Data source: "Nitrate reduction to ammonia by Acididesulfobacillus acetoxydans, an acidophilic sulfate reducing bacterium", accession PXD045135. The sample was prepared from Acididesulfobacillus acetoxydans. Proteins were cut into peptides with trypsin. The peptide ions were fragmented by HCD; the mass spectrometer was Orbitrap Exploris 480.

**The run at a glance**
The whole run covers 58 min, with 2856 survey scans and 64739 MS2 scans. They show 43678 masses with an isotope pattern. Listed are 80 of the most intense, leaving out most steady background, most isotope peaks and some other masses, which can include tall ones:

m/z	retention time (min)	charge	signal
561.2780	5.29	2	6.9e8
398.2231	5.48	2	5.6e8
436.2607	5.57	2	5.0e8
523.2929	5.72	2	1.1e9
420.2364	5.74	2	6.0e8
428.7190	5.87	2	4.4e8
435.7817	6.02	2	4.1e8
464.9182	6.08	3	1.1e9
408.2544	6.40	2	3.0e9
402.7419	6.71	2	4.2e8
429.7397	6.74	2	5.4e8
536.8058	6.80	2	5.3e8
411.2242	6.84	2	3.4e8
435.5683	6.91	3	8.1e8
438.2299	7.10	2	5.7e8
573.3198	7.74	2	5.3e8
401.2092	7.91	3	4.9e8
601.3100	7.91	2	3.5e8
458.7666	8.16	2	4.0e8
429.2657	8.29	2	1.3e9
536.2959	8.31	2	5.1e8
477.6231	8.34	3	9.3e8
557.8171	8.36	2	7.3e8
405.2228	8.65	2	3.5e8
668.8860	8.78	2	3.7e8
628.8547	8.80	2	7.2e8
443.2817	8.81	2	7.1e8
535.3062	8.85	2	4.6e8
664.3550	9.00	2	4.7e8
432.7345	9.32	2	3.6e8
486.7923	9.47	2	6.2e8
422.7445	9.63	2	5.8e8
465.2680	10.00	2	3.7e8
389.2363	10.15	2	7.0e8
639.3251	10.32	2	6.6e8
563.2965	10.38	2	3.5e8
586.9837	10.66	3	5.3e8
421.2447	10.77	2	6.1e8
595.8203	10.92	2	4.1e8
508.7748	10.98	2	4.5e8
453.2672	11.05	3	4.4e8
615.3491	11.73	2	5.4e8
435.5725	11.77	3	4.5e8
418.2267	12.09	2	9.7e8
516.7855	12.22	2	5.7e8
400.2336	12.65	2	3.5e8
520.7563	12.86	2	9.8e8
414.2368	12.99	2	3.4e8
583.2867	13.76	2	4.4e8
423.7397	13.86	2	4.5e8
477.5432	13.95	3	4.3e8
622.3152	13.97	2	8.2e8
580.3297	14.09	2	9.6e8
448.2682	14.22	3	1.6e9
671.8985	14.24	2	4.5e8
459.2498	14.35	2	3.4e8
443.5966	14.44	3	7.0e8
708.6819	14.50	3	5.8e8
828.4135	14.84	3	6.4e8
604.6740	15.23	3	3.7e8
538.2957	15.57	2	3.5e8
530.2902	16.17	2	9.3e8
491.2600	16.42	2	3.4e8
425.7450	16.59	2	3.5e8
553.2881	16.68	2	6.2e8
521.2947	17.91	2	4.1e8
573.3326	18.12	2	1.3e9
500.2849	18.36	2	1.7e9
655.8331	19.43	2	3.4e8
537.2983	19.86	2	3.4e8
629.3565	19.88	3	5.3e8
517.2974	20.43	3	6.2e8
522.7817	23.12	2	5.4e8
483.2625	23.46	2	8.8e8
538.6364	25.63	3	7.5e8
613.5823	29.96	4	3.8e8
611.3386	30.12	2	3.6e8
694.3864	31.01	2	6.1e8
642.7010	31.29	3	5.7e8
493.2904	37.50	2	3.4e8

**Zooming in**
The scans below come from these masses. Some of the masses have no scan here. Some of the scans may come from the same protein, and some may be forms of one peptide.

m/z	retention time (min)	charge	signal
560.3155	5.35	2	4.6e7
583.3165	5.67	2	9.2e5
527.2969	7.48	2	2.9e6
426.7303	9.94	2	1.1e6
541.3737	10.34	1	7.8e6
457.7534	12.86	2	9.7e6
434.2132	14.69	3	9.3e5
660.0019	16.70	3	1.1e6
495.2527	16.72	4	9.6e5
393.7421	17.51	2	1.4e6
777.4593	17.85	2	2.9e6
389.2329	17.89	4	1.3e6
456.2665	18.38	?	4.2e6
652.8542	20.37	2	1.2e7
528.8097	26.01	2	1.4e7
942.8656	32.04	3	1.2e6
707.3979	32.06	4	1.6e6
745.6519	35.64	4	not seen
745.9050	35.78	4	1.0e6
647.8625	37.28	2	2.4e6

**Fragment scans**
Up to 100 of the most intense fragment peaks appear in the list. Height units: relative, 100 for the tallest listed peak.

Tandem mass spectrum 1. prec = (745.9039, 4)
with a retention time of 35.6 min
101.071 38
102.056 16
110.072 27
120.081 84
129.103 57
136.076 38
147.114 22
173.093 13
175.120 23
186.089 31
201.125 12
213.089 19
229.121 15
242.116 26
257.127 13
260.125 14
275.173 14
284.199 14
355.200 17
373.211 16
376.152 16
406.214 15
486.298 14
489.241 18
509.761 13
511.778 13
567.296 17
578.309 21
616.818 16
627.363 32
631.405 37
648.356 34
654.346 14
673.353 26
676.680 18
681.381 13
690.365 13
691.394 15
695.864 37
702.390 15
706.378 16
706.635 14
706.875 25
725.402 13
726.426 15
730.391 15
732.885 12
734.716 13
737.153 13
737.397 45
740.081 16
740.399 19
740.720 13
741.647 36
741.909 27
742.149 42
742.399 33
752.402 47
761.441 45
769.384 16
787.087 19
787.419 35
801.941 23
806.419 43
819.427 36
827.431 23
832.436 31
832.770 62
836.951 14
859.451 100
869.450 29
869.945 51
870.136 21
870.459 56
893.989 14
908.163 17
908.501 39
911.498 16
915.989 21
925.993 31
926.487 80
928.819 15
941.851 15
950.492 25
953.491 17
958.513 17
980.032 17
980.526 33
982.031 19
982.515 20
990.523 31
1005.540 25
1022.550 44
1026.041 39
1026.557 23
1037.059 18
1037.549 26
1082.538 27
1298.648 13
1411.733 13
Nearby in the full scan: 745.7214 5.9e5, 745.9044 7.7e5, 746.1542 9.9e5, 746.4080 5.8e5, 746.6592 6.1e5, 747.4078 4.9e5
Explained peaks: y1+ at 147.11; y3+ at 275.17; y4+ at 406.21; y6+ at 648.36; y7+ at 761.44; y8+ at 908.50; y9+ at 1022.55; y9++ at 511.78; y22+++ at 832.44; y23+++ at 870.14; y25++ at 1411.73; b3+ at 260.13; b4+ at 373.21; b5+ at 486.30; b7+ at 737.40; b13++ at 695.86; b14++ at 752.40; b15++ at 801.94; b16++ at 859.45; b17++ at 915.99; b18++ at 980.03; b19++ at 1037.06; b20+++ at 740.72; y1-H2O+ at 129.10; y2-NH3+ at 201.13; y9-NH3+ at 1005.54; y10-NH3++ at 567.30; y13-H2O++ at 730.39; y14-NH3++ at 787.42; b3-H2O+ at 242.12; b4-H2O+ at 355.20; p-NH3++++ at 741.65; int NAA at 257.13; imm(Q) at 101.07; imm(E) at 102.06; imm(H) at 110.07; imm(F) at 120.08; y22+++ 13C at 832.77; b18++ 13C at 980.53
Leading candidate: GTTLIHNAAREPEIVDLQNFLNKMGAK (almost certain, 99%)
Source protein: UDP-N-acetylglucosamine 1-carboxyvinyltransferase (murA, A0A8S0Y4E0)

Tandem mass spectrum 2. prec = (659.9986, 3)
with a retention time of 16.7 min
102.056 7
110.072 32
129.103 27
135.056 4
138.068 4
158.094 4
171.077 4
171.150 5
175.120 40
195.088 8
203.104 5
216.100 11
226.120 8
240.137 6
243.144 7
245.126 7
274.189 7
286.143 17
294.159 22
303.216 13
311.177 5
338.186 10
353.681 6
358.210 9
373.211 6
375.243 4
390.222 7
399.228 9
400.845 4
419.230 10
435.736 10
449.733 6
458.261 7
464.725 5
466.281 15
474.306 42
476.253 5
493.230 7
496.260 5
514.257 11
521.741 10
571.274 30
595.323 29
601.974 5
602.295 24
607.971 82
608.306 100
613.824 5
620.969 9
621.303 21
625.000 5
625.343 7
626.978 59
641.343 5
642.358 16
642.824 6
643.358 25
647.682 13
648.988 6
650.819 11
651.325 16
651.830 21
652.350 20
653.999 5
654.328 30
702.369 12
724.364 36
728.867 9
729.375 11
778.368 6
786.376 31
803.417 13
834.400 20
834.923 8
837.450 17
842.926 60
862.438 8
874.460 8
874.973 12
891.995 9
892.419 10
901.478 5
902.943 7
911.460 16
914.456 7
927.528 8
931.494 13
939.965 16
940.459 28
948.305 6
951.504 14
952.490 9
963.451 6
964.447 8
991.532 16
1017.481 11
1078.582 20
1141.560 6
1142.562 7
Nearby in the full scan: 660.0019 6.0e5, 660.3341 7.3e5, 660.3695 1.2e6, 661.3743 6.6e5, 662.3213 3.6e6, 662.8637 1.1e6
Explained peaks: y1+ at 175.12; y2+ at 338.19; y3+ at 466.28; y4+ at 595.32; y5+ at 724.36; y6+ at 837.45; y6++ at 419.23; y7+ at 951.50; y7++ at 476.25; y10++ at 650.82; y11++ at 728.87; y12++ at 786.38; y13++ at 842.93; y14++ at 911.46; y14+++ at 607.97; y15++ at 939.97; y15+++ at 626.98; b3+ at 294.16; b8++ at 449.73; b9++ at 514.26; b10+ at 1141.56; b10++ at 571.27; y1-NH3+ at 158.09; y5-H2O++ at 353.68; y13-NH3++ at 834.40; y14-NH3++ at 902.94; a2+ at 129.10; p-H2O+++ at 654.00; p-NH3+++ at 654.33; imm(E) at 102.06; imm(H) at 110.07; y14+++ 13C at 608.31; y10++ 13C at 651.33; y10++ 13C2 at 651.83; y11++ 13C at 729.38; y15++ 13C at 940.46; b10+ 13C at 1142.56
Leading candidate: VGHIDRGYENLEEKYR (almost certain, 99%)
Source protein: UDP-N-acetylglucosamine 1-carboxyvinyltransferase (murA, A0A8S0Y4E0)

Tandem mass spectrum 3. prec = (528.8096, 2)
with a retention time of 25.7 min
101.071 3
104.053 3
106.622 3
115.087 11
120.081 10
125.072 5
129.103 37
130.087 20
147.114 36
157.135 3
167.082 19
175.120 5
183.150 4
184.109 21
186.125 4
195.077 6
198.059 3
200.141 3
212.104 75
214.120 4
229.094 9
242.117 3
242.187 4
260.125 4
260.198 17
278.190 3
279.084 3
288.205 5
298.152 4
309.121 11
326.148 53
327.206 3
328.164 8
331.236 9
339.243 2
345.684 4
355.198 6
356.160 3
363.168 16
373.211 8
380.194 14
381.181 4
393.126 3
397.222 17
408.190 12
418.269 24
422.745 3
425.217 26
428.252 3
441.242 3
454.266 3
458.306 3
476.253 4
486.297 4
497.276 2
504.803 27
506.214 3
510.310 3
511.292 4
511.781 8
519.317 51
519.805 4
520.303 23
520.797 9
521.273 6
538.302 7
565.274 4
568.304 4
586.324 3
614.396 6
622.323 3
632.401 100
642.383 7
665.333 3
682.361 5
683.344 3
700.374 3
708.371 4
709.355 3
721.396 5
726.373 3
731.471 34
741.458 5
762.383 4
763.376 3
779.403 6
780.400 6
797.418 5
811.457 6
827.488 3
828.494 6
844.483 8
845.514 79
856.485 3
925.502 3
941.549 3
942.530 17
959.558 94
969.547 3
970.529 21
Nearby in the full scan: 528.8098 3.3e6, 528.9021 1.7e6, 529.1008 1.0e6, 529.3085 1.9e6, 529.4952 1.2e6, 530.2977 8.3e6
Explained peaks: none
Leading candidate: no peptide assigned

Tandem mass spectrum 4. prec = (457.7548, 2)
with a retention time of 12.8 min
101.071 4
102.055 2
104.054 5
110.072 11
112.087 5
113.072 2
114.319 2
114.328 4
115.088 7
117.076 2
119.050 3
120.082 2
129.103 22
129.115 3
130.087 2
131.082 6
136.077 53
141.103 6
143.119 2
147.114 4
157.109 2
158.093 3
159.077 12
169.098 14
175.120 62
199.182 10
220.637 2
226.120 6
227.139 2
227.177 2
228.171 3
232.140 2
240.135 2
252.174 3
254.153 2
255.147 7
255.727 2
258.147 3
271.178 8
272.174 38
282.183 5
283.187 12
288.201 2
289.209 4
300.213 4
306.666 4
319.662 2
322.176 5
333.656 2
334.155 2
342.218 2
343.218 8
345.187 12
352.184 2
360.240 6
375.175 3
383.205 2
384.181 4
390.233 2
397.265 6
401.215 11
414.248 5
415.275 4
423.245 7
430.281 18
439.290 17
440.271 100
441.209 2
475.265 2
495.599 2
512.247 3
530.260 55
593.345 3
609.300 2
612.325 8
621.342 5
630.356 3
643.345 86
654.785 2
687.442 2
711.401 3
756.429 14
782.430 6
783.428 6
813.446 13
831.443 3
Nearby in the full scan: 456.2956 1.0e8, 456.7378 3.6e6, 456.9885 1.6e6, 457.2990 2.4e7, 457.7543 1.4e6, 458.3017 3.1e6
Explained peaks: y1+ at 175.12; y2+ at 272.17; y3+ at 401.22; y4+ at 530.26; y5+ at 643.35; y5++ at 322.18; y6+ at 756.43; y7+ at 813.45; b2+ at 159.08; y1-H2O+ at 157.11; y1-NH3+ at 158.09; y2-NH3+ at 255.15; y3-H2O+ at 383.21; y4-H2O+ at 512.25; b3-H2O+ at 254.15; a2+ at 131.08; int II-CO at 199.18; int II at 227.18; imm(E) at 102.06; imm(R-NH3) at 112.09; imm(R) at 129.12
Leading candidate: TGIIEEPR (almost certain, 99%)
Source protein: 4Fe-4S ferredoxin, iron-sulphur binding, conserved site (DEACI_4128, A0A8S0Y4V7)
Likely also present: RSTIYPQM(ox)VGHTIAVHDGRK, 5+, precursor 457.24. Ions: y1+ at 147.11; b3+ at 345.19; y3+ at 360.24; y4+ at 475.27; y5+ at 612.33; b5+ at 621.34; y7+ at 782.43

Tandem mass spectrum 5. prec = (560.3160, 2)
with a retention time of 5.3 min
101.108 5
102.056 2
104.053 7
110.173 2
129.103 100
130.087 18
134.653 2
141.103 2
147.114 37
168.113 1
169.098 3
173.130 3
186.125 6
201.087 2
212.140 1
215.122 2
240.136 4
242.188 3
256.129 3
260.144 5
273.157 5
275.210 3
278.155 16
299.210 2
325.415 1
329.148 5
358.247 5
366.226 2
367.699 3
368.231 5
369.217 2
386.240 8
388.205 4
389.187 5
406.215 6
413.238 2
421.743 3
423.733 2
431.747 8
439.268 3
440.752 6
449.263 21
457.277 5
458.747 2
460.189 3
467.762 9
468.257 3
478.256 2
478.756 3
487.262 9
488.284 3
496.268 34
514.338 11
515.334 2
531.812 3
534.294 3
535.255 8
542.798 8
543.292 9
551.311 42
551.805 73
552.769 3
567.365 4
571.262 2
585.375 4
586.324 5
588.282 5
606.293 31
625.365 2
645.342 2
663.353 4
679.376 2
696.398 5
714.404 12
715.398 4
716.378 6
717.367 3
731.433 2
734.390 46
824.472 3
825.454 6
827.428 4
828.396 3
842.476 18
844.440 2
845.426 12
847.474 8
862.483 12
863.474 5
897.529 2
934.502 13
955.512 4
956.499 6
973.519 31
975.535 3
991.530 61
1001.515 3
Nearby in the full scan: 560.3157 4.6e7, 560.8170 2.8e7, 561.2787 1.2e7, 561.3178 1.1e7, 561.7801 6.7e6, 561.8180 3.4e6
Explained peaks: y1+ at 147.11; y2+ at 278.16; y3+ at 406.22; y4+ at 535.26; y5+ at 606.29; y6+ at 734.39; y6++ at 367.70; y7+ at 847.47; y8+ at 934.50; y8++ at 467.76; y9+ at 991.53; y9++ at 496.27; b2+ at 186.13; b3+ at 273.16; b4+ at 386.24; b5+ at 514.34; b6+ at 585.38; b8+ at 842.48; b8++ at 421.74; b9+ at 973.52; b9++ at 487.26; y1-H2O+ at 129.10; y1-NH3+ at 130.09; y2-H2O+ at 260.14; y3-H2O+ at 388.21; y3-NH3+ at 389.19; y5-H2O+ at 588.28; y6-H2O+ at 716.38; y6-NH3+ at 717.37; y8-H2O++ at 458.75; b2-H2O+ at 168.11; b2-NH3+ at 169.10; b3-NH3+ at 256.13; b4-H2O+ at 368.23; b4-NH3+ at 369.22; b6-H2O+ at 567.37; b8-H2O+ at 824.47; b8-NH3+ at 825.45; b9-H2O+ at 955.51; b9-NH3+ at 956.50; b9-H2O++ at 478.26; a1+ at 101.11; a4+ at 358.25; p-H2O++ at 551.31; p-NH3++ at 551.81; int AE at 201.09; int LK at 242.19; int AEQ at 329.15; int AEQM at 460.19; imm(E) at 102.06; imm(M) at 104.05
Leading candidate: KGSLKAEQMK (almost certain, 99%)
Source protein: 4Fe-4S ferredoxin, iron-sulphur binding, conserved site (DEACI_4128, A0A8S0Y4V7)

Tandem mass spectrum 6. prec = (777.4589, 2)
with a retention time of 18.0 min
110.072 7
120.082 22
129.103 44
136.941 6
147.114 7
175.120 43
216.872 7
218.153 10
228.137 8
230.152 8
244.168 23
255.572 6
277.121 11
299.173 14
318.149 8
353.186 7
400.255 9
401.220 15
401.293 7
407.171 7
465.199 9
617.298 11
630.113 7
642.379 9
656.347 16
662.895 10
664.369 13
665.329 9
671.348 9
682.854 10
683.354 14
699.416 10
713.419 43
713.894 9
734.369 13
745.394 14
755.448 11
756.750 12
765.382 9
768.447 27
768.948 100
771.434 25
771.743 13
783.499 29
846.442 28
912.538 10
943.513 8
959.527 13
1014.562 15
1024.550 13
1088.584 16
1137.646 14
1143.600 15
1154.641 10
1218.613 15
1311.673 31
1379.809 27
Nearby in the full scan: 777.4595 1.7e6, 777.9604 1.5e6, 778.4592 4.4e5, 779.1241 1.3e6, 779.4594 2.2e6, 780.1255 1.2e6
Explained peaks: y1+ at 175.12; y3+ at 401.29; y6+ at 783.50; y7+ at 912.54; y9+ at 1154.64; y11++ at 662.90; y12++ at 713.42; b2+ at 230.15; b4+ at 400.26; b6+ at 642.38; b7+ at 771.43; b12+ at 1379.81; y8-NH3+ at 1024.55; y9-NH3+ at 1137.65; p-H2O++ at 768.45; p-NH3++ at 768.95
Leading candidate: KTGIIEEPREILR (almost certain, 99%)
Source protein: 4Fe-4S ferredoxin, iron-sulphur binding, conserved site (DEACI_4128, A0A8S0Y4V7)

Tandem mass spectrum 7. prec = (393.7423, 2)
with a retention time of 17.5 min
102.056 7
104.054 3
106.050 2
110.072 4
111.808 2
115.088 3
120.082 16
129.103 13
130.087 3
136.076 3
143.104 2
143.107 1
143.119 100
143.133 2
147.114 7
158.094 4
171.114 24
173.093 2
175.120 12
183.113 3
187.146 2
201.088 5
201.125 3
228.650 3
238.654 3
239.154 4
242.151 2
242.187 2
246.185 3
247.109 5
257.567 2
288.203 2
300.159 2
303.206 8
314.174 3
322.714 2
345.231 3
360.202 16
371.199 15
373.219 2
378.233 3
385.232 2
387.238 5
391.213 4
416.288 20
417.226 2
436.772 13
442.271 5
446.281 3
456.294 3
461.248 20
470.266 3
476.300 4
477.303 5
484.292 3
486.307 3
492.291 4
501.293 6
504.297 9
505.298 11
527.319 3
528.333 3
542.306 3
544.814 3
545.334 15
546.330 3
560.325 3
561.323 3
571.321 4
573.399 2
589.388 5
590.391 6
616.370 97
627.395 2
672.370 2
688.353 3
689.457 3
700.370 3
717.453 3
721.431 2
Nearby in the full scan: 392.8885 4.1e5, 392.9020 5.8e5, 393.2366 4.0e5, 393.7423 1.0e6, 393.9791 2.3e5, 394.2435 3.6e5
Explained peaks: y1+ at 147.11; y2+ at 246.19; y3+ at 303.21; y4+ at 416.29; y5+ at 545.33; y6+ at 616.37; b2+ at 171.11; b3+ at 242.15; b4+ at 371.20; y1-H2O+ at 129.10; y1-NH3+ at 130.09; y5-H2O+ at 527.32; a2+ at 143.12; p-NH3++ at 385.23; int AE-CO at 173.09; int AE at 201.09; int ELG at 300.16; int LAE at 314.17; imm(E) at 102.06
Leading candidate: GLAELGVK (almost certain, 98%)
Source protein: UDP-N-acetylglucosamine 1-carboxyvinyltransferase (murA, A0A8S0Y4E0)
Likely also present: SRFILVTGGAR, 3+, precursor 392.90. Ions: y1+ at 175.12; y4+ at 360.20; b3+ at 391.21; y5+ at 461.25; b4+ at 504.30

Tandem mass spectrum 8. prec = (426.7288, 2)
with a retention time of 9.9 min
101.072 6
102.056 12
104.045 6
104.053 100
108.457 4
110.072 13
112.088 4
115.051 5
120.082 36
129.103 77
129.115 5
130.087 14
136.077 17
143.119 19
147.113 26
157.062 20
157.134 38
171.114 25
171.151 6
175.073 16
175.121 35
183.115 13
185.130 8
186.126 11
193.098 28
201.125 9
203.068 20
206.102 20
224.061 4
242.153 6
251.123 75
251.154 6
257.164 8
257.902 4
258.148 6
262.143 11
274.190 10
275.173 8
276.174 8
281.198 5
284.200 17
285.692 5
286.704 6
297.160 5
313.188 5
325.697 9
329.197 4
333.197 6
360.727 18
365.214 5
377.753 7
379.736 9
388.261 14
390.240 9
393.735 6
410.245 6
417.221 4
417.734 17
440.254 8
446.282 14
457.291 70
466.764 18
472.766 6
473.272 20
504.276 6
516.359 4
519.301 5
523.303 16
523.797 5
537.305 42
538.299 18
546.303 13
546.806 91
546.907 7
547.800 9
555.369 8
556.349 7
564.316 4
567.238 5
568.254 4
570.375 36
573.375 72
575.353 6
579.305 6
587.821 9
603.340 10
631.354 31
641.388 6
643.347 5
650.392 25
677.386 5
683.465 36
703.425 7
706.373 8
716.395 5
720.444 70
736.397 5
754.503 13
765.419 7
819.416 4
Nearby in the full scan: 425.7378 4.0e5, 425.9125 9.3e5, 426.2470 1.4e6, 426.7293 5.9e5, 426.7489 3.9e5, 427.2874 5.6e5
Explained peaks: y1+ at 147.11; y2+ at 262.14; y3+ at 390.24; y4+ at 537.31; y5+ at 650.39; y5++ at 325.70; y6+ at 765.42; b2+ at 203.07; y1-H2O+ at 129.10; y1-NH3+ at 130.09; y4-H2O+ at 519.30; a2+ at 175.07; imm(F) at 120.08
Leading candidate: SDLFKDK (highly likely, 90%)
Source protein: 4Fe-4S ferredoxin, iron-sulphur binding, conserved site (DEACI_4128, A0A8S0Y4V7)

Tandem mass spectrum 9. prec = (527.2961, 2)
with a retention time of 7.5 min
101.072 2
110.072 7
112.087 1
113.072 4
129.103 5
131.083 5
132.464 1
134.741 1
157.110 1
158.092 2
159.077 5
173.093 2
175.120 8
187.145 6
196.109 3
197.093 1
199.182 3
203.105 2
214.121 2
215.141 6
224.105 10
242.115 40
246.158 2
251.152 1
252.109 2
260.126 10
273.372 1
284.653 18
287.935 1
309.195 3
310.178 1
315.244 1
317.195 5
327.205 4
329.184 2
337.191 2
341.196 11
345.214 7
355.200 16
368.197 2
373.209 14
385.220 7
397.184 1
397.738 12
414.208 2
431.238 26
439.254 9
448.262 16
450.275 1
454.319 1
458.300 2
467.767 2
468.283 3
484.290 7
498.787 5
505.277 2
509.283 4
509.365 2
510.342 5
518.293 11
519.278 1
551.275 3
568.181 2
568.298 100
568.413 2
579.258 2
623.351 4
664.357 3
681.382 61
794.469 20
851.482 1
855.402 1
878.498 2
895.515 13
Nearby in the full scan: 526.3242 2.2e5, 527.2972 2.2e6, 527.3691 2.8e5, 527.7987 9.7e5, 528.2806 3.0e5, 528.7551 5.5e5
Explained peaks: y1+ at 175.12; y2+ at 246.16; y3+ at 317.20; y4+ at 431.24; y5+ at 568.30; y5++ at 284.65; y6+ at 681.38; y6++ at 341.20; y7+ at 794.47; y7++ at 397.74; y8+ at 895.52; y8++ at 448.26; y9++ at 498.79; b2+ at 159.08; b3+ at 260.13; b4+ at 373.21; b6+ at 623.35; y1-H2O+ at 157.11; y1-NH3+ at 158.09; y4-NH3+ at 414.21; y5-NH3+ at 551.28; y6-NH3+ at 664.36; y8-NH3+ at 878.50; y8-H2O++ at 439.25; b3-H2O+ at 242.12; b4-H2O+ at 355.20; b5-H2O+ at 468.28; a2+ at 131.08; a4+ at 345.21; p-H2O++ at 518.29; int TL-CO at 187.15; int TT at 203.11; int TL at 215.14; int IH at 251.15; int HN at 252.11; imm(H) at 110.07; imm(R-NH3) at 112.09
Leading candidate: GTTLIHNAAR (almost certain, 99%)
Source protein: UDP-N-acetylglucosamine 1-carboxyvinyltransferase (murA, A0A8S0Y4E0)

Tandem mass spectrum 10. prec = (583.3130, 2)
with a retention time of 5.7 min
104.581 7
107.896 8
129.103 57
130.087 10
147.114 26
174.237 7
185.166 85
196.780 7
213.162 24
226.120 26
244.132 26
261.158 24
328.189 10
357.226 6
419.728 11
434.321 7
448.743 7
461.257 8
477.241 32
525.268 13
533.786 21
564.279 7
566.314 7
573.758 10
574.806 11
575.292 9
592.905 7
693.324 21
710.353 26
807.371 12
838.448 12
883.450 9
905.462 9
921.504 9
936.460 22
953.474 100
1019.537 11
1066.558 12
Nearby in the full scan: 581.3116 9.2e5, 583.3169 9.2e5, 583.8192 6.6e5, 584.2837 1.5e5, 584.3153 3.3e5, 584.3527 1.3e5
Explained peaks: y1+ at 147.11; y2+ at 261.16; y4+ at 525.27; y6+ at 710.35; y7+ at 838.45; y7++ at 419.73; y8+ at 953.47; y8++ at 477.24; y9+ at 1066.56; y9++ at 533.79; b2+ at 213.16; b3+ at 328.19; y1-H2O+ at 129.10; y1-NH3+ at 130.09; y2-NH3+ at 244.13; y5-H2O+ at 564.28; y6-NH3+ at 693.32; a2+ at 185.17; p-NH3++ at 574.81
Leading candidate: VIDKQGTYNK (highly likely, 90%)
Source protein: 2Fe-2S ferredoxin-type iron-sulfur binding domain protein (DEACI_1302, A0A8S0WPD4)

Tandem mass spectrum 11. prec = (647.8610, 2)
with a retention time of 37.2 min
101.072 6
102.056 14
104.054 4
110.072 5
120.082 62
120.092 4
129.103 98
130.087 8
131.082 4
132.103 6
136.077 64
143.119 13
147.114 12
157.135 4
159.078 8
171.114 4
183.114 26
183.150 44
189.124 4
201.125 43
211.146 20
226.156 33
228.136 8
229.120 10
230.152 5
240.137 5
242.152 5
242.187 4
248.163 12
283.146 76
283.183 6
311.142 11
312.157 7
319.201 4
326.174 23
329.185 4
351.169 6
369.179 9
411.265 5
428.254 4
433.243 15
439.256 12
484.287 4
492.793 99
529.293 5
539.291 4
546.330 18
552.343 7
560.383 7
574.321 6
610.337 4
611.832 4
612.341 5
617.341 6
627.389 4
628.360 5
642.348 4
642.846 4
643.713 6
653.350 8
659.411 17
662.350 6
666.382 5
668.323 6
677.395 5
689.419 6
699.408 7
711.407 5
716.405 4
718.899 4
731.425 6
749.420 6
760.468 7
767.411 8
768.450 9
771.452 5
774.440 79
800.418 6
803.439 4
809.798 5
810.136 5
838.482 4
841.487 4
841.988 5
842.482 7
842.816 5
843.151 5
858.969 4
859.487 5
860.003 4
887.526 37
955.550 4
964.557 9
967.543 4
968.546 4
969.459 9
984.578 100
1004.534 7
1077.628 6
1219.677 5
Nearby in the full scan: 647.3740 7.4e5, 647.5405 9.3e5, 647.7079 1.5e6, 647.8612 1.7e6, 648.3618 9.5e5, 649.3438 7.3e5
Explained peaks: y1+ at 147.11; y3+ at 319.20; y4+ at 433.24; y5+ at 546.33; y6+ at 659.41; y7+ at 774.44; y8+ at 887.53; y9+ at 984.58; y9++ at 492.79; y10++ at 574.32; b2+ at 311.14; y1-H2O+ at 129.10; y1-NH3+ at 130.09; y2-NH3+ at 201.13; y9-NH3+ at 967.54; a2+ at 283.15; int PL-CO at 183.15; int PL at 211.15; int LN at 228.14; int LD at 229.12; int PLD at 326.17; int LNT at 329.19; int PLDI at 439.26; int PLDIL at 552.34; int PLDILN at 666.38; imm(F) at 120.08; imm(Y) at 136.08; y9-NH3+ 13C at 968.55
Leading candidate: FYPLDILNTAK (highly likely, 95%)
Source protein: 4Fe-4S ferredoxin, iron-sulphur binding, conserved site (DEACI_4128, A0A8S0Y4V7)

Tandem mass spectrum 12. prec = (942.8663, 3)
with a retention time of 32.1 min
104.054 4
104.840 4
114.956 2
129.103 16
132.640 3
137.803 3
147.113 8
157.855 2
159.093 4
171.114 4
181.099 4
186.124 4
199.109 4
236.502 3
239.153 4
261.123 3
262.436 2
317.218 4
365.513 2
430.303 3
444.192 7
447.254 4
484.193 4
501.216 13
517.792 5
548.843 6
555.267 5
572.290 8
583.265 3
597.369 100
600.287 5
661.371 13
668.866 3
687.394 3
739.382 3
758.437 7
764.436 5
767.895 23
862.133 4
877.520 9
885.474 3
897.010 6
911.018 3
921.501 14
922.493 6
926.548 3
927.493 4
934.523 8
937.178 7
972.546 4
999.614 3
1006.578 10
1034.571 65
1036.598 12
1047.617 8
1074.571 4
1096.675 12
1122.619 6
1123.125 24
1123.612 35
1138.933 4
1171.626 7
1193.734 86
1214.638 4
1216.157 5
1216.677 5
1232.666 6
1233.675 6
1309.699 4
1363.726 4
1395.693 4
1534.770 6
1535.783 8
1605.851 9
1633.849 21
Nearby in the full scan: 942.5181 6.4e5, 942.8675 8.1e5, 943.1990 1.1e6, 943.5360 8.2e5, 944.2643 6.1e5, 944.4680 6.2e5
Explained peaks: y1+ at 147.11; y3+ at 317.22; y4+ at 430.30; y6+ at 687.39; y7+ at 758.44; y9+ at 999.61; y10+ at 1096.68; y10++ at 548.84; y11+ at 1193.73; y11++ at 597.37; y17++ at 897.01; b5+ at 661.37; b7+ at 921.50; b8+ at 1034.57; b8++ at 517.79; b10+ at 1232.67; b11+ at 1363.73; b12++ at 739.38; b13+ at 1534.77; b13++ at 767.90; b14+ at 1633.85; y1-H2O+ at 129.10; a8+ at 1006.58; a14+ at 1605.85; p-NH3+++ at 937.18; int IG at 171.11; int PT-H2O at 181.10; int PT at 199.11; int PY at 261.12; int PTMN at 444.19; int PTMNG at 501.22; int PTMNGV at 600.29; imm(M) at 104.05; b10+ 13C at 1233.68; b13+ 13C at 1535.78
Leading candidate: YVRLEPYIPTMNGVPPLKAQEIGLK (almost certain, 99%)
Source protein: 2Fe-2S ferredoxin-type iron-sulfur binding domain protein (DEACI_1302, A0A8S0WPD4)

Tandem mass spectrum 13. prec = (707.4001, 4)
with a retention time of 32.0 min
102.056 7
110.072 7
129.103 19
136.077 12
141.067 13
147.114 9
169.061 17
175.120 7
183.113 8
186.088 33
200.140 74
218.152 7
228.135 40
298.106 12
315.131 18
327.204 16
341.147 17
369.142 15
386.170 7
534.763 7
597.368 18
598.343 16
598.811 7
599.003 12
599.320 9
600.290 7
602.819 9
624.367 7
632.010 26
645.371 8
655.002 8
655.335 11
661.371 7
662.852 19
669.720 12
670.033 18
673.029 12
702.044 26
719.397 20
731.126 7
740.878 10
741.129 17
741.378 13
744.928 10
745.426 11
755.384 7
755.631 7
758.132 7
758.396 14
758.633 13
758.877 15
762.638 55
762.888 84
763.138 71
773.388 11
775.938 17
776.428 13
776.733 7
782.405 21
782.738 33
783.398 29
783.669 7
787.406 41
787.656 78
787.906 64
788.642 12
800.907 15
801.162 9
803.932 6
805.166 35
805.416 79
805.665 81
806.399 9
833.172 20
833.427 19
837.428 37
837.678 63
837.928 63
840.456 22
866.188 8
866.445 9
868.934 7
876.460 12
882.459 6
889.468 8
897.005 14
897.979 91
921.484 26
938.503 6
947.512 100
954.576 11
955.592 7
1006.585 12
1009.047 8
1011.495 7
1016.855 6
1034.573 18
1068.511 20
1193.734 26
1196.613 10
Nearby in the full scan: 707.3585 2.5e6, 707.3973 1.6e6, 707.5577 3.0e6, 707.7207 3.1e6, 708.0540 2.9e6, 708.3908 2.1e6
The same neutral mass as scan 12, at another charge and at about the same time. The peaks in common include that scan's b5+, b7+, b8+, y1+, y11+, y11++ and y17++.
Explained peaks: y1+ at 147.11; y11+ at 1193.73; y11++ at 597.37; y17++ at 897.01; y17+++ at 598.34; b5+ at 661.37; b7+ at 921.48; b8+ at 1034.57; y1-H2O+ at 129.10; a8+ at 1006.59; imm(E) at 102.06; imm(Y) at 136.08
Leading candidate: YVRLEPYIPTMNGVPPLKAQEIGLK (about even, 60%); else anything else (about even, 40%)
Source protein: 2Fe-2S ferredoxin-type iron-sulfur binding domain protein (DEACI_1302, A0A8S0WPD4), if the peptide is right
Likely also present: NLVDELIKKGEEEHQALR, 3+, precursor 707.72. Ions: y1+ at 175.12; b2+ at 228.14; b3+ at 327.20; y8+ at 1011.50; y9+ at 1068.51; y10+ at 1196.61

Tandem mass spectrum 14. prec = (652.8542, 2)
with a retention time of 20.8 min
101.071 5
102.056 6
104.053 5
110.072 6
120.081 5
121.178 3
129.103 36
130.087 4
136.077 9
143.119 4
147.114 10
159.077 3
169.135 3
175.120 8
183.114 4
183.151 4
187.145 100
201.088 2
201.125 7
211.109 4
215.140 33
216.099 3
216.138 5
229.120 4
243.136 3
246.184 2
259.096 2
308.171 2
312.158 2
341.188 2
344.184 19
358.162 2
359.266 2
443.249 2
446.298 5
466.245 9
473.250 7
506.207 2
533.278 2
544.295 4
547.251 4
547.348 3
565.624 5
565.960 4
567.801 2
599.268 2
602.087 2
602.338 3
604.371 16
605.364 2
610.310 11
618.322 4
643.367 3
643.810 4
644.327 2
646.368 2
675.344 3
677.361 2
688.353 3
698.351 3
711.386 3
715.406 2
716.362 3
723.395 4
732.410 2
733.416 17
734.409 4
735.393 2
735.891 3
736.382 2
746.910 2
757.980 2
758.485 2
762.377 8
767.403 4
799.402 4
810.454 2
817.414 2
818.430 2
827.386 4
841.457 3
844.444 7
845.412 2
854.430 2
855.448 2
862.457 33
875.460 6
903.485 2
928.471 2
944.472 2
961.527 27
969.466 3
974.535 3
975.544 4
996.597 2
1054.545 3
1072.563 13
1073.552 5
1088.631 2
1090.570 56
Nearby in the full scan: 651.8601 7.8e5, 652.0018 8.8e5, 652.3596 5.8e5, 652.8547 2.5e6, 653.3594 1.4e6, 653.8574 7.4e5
Explained peaks: y1+ at 147.11; y2+ at 246.18; y3+ at 359.27; y4+ at 446.30; y5+ at 547.35; y6+ at 604.37; y7+ at 733.42; y8+ at 862.46; y9+ at 961.53; y10+ at 1090.57; b2+ at 215.14; b3+ at 344.18; b4+ at 443.25; y1-H2O+ at 129.10; y1-NH3+ at 130.09; y7-H2O+ at 715.41; y8-H2O+ at 844.44; y10-H2O+ at 1072.56; y10-NH3+ at 1073.55; a2+ at 187.15; int GT at 159.08; int SL-H2O at 183.11; int SL at 201.13; int EV-H2O at 211.11; int EV at 229.12; int IE at 243.14; int EE at 259.10; int EVE at 358.16; imm(E) at 102.06
Leading candidate: TIEVEEGTSLVK (almost certain, 99%)
Source protein: 2Fe-2S ferredoxin-type iron-sulfur binding domain protein (DEACI_1302, A0A8S0WPD4)
Likely also present: FGMDMIHSPNR, 2+, precursor 652.80. Ions: y1+ at 175.12; y4+ at 473.25; y5+ at 610.31; y6+ at 723.40; y7+ at 854.43; y8+ at 969.47

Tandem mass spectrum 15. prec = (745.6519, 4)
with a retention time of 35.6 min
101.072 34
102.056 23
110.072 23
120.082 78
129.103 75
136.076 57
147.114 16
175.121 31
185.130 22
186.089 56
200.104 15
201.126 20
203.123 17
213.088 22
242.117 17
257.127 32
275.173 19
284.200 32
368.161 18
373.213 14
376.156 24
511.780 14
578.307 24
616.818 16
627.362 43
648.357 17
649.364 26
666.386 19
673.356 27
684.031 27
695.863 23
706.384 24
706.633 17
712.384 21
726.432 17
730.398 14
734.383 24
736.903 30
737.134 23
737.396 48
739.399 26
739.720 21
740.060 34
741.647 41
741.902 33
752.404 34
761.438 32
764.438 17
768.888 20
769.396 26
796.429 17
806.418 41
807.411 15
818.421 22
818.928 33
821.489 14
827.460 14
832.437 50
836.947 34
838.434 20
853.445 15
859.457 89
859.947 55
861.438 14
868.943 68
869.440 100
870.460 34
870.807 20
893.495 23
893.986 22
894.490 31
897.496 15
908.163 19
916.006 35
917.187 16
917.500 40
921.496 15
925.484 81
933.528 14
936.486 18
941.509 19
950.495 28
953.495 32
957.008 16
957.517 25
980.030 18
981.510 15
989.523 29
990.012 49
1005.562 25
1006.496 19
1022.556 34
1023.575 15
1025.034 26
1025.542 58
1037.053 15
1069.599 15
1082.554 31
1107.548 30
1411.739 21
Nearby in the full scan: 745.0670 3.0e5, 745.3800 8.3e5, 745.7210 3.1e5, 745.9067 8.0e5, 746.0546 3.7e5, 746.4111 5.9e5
Explained peaks: y1+ at 147.11; y3+ at 275.17; y15++ at 859.95; b4+ at 373.21; b7+ at 737.40; b13++ at 695.86; b14++ at 752.40; b16++ at 859.46; b17++ at 916.01; b18++ at 980.03; b19++ at 1037.05; b23+++ at 853.45; y1-H2O+ at 129.10; y2-NH3+ at 201.13; y9-CH4SO+ at 957.52; b3-H2O+ at 242.12; imm(Q) at 101.07; imm(E) at 102.06; imm(H) at 110.07; imm(F) at 120.08
Leading candidate: GTTLIHNAAREPEIVDLQNFLN(-nh3)KM(ox)GAK (less likely, 30%); else GTTLIHNAAREPEIVDLQN(-nh3)FLNKM(ox)GAK (less likely, 5%); else anything else (more likely than not, 65%)
Source protein: UDP-N-acetylglucosamine 1-carboxyvinyltransferase (murA, A0A8S0Y4E0), if the peptide is right

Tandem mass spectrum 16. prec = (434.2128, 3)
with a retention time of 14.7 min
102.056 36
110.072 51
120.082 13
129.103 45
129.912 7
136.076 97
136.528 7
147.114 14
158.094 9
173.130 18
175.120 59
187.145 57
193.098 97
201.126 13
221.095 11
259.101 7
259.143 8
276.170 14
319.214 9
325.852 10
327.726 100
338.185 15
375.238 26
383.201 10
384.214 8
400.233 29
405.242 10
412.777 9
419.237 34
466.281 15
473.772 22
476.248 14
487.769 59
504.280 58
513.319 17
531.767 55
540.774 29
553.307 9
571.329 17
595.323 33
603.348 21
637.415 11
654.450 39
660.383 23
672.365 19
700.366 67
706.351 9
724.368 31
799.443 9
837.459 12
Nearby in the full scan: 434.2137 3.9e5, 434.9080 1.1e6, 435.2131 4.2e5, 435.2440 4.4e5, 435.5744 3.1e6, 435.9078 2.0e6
Compared with scan 2, the neutral mass is about 677.36 Da lighter. The peaks in common include scan 2's y1+, y2+, y3+, y4+, y5+, y6+ and y7++.
Explained peaks: y1+ at 175.12; y2+ at 338.19; y3+ at 466.28; y4+ at 595.32; y5+ at 724.37; y6+ at 837.46; y7++ at 476.25; y8++ at 540.77; b2+ at 221.10; y1-NH3+ at 158.09; y5-H2O+ at 706.35; y8-H2O++ at 531.77; a2+ at 193.10; imm(E) at 102.06; imm(Y) at 136.08
Leading candidate: GYENLEEKYR (almost certain, 99%)
Source protein: UDP-N-acetylglucosamine 1-carboxyvinyltransferase (murA, A0A8S0Y4E0)
Likely also present: VRDLSEVEVTR, 3+, precursor 434.91. Ions: y2+ at 276.17; y3+ at 375.24; y4+ at 504.28; y5+ at 603.35; b6+ at 700.37; b7+ at 799.44

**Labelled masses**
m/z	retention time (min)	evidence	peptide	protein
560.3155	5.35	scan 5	KGSLKAEQMK	4Fe-4S ferredoxin, iron-sulphur binding, conserved site (A0A8S0Y4V7)
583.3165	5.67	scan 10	VIDKQGTYNK	2Fe-2S ferredoxin-type iron-sulfur binding domain protein (A0A8S0WPD4)
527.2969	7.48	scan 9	GTTLIHNAAR	murA
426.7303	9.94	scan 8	SDLFKDK	4Fe-4S ferredoxin, iron-sulphur binding, conserved site (A0A8S0Y4V7)
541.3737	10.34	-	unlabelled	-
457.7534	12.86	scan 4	TGIIEEPR	4Fe-4S ferredoxin, iron-sulphur binding, conserved site (A0A8S0Y4V7)
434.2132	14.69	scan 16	GYENLEEKYR	murA
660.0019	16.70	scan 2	VGHIDRGYENLEEKYR	murA
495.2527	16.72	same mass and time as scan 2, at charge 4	VGHIDRGYENLEEKYR	murA
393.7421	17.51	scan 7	GLAELGVK	murA
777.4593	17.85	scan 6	KTGIIEEPREILR	4Fe-4S ferredoxin, iron-sulphur binding, conserved site (A0A8S0Y4V7)
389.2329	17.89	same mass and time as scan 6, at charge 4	KTGIIEEPREILR	4Fe-4S ferredoxin, iron-sulphur binding, conserved site (A0A8S0Y4V7)
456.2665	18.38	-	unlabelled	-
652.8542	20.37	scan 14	TIEVEEGTSLVK	2Fe-2S ferredoxin-type iron-sulfur binding domain protein (A0A8S0WPD4)
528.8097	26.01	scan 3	unlabelled	-
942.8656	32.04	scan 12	YVRLEPYIPTMNGVPPLKAQEIGLK	2Fe-2S ferredoxin-type iron-sulfur binding domain protein (A0A8S0WPD4)
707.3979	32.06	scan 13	YVRLEPYIPTMNGVPPLKAQEIGLK (uncertain)	2Fe-2S ferredoxin-type iron-sulfur binding domain protein (A0A8S0WPD4), if the peptide is right
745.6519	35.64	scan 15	GTTLIHNAAREPEIVDLQNFLN(-nh3)KM(ox)GAK (only a guess)	murA, if the peptide is right
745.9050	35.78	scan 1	GTTLIHNAAREPEIVDLQNFLNKMGAK	murA
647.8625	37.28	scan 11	FYPLDILNTAK	4Fe-4S ferredoxin, iron-sulphur binding, conserved site (A0A8S0Y4V7)

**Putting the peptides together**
- Scans 1, 2, 7, 9 and 16: 5 peptides of UDP-N-acetylglucosamine 1-carboxyvinyltransferase (murA, A0A8S0Y4E0). These scans cover residues 131-138, 180-206 and 393-408 of its 419 residues. Scan 15 may belong here too.
- Scans 4, 5, 6, 8 and 11: 5 peptides of 4Fe-4S ferredoxin, iron-sulphur binding, conserved site (DEACI_4128, A0A8S0Y4V7). These scans cover residues 176-186, 282-288, 300-312 and 353-362 of its 414 residues.
- Scans 10, 12 and 14: 3 peptides of 2Fe-2S ferredoxin-type iron-sulfur binding domain protein (DEACI_1302, A0A8S0WPD4). These scans cover residues 14-25, 234-243 and 316-340 of its 638 residues. Scan 13 may belong here too.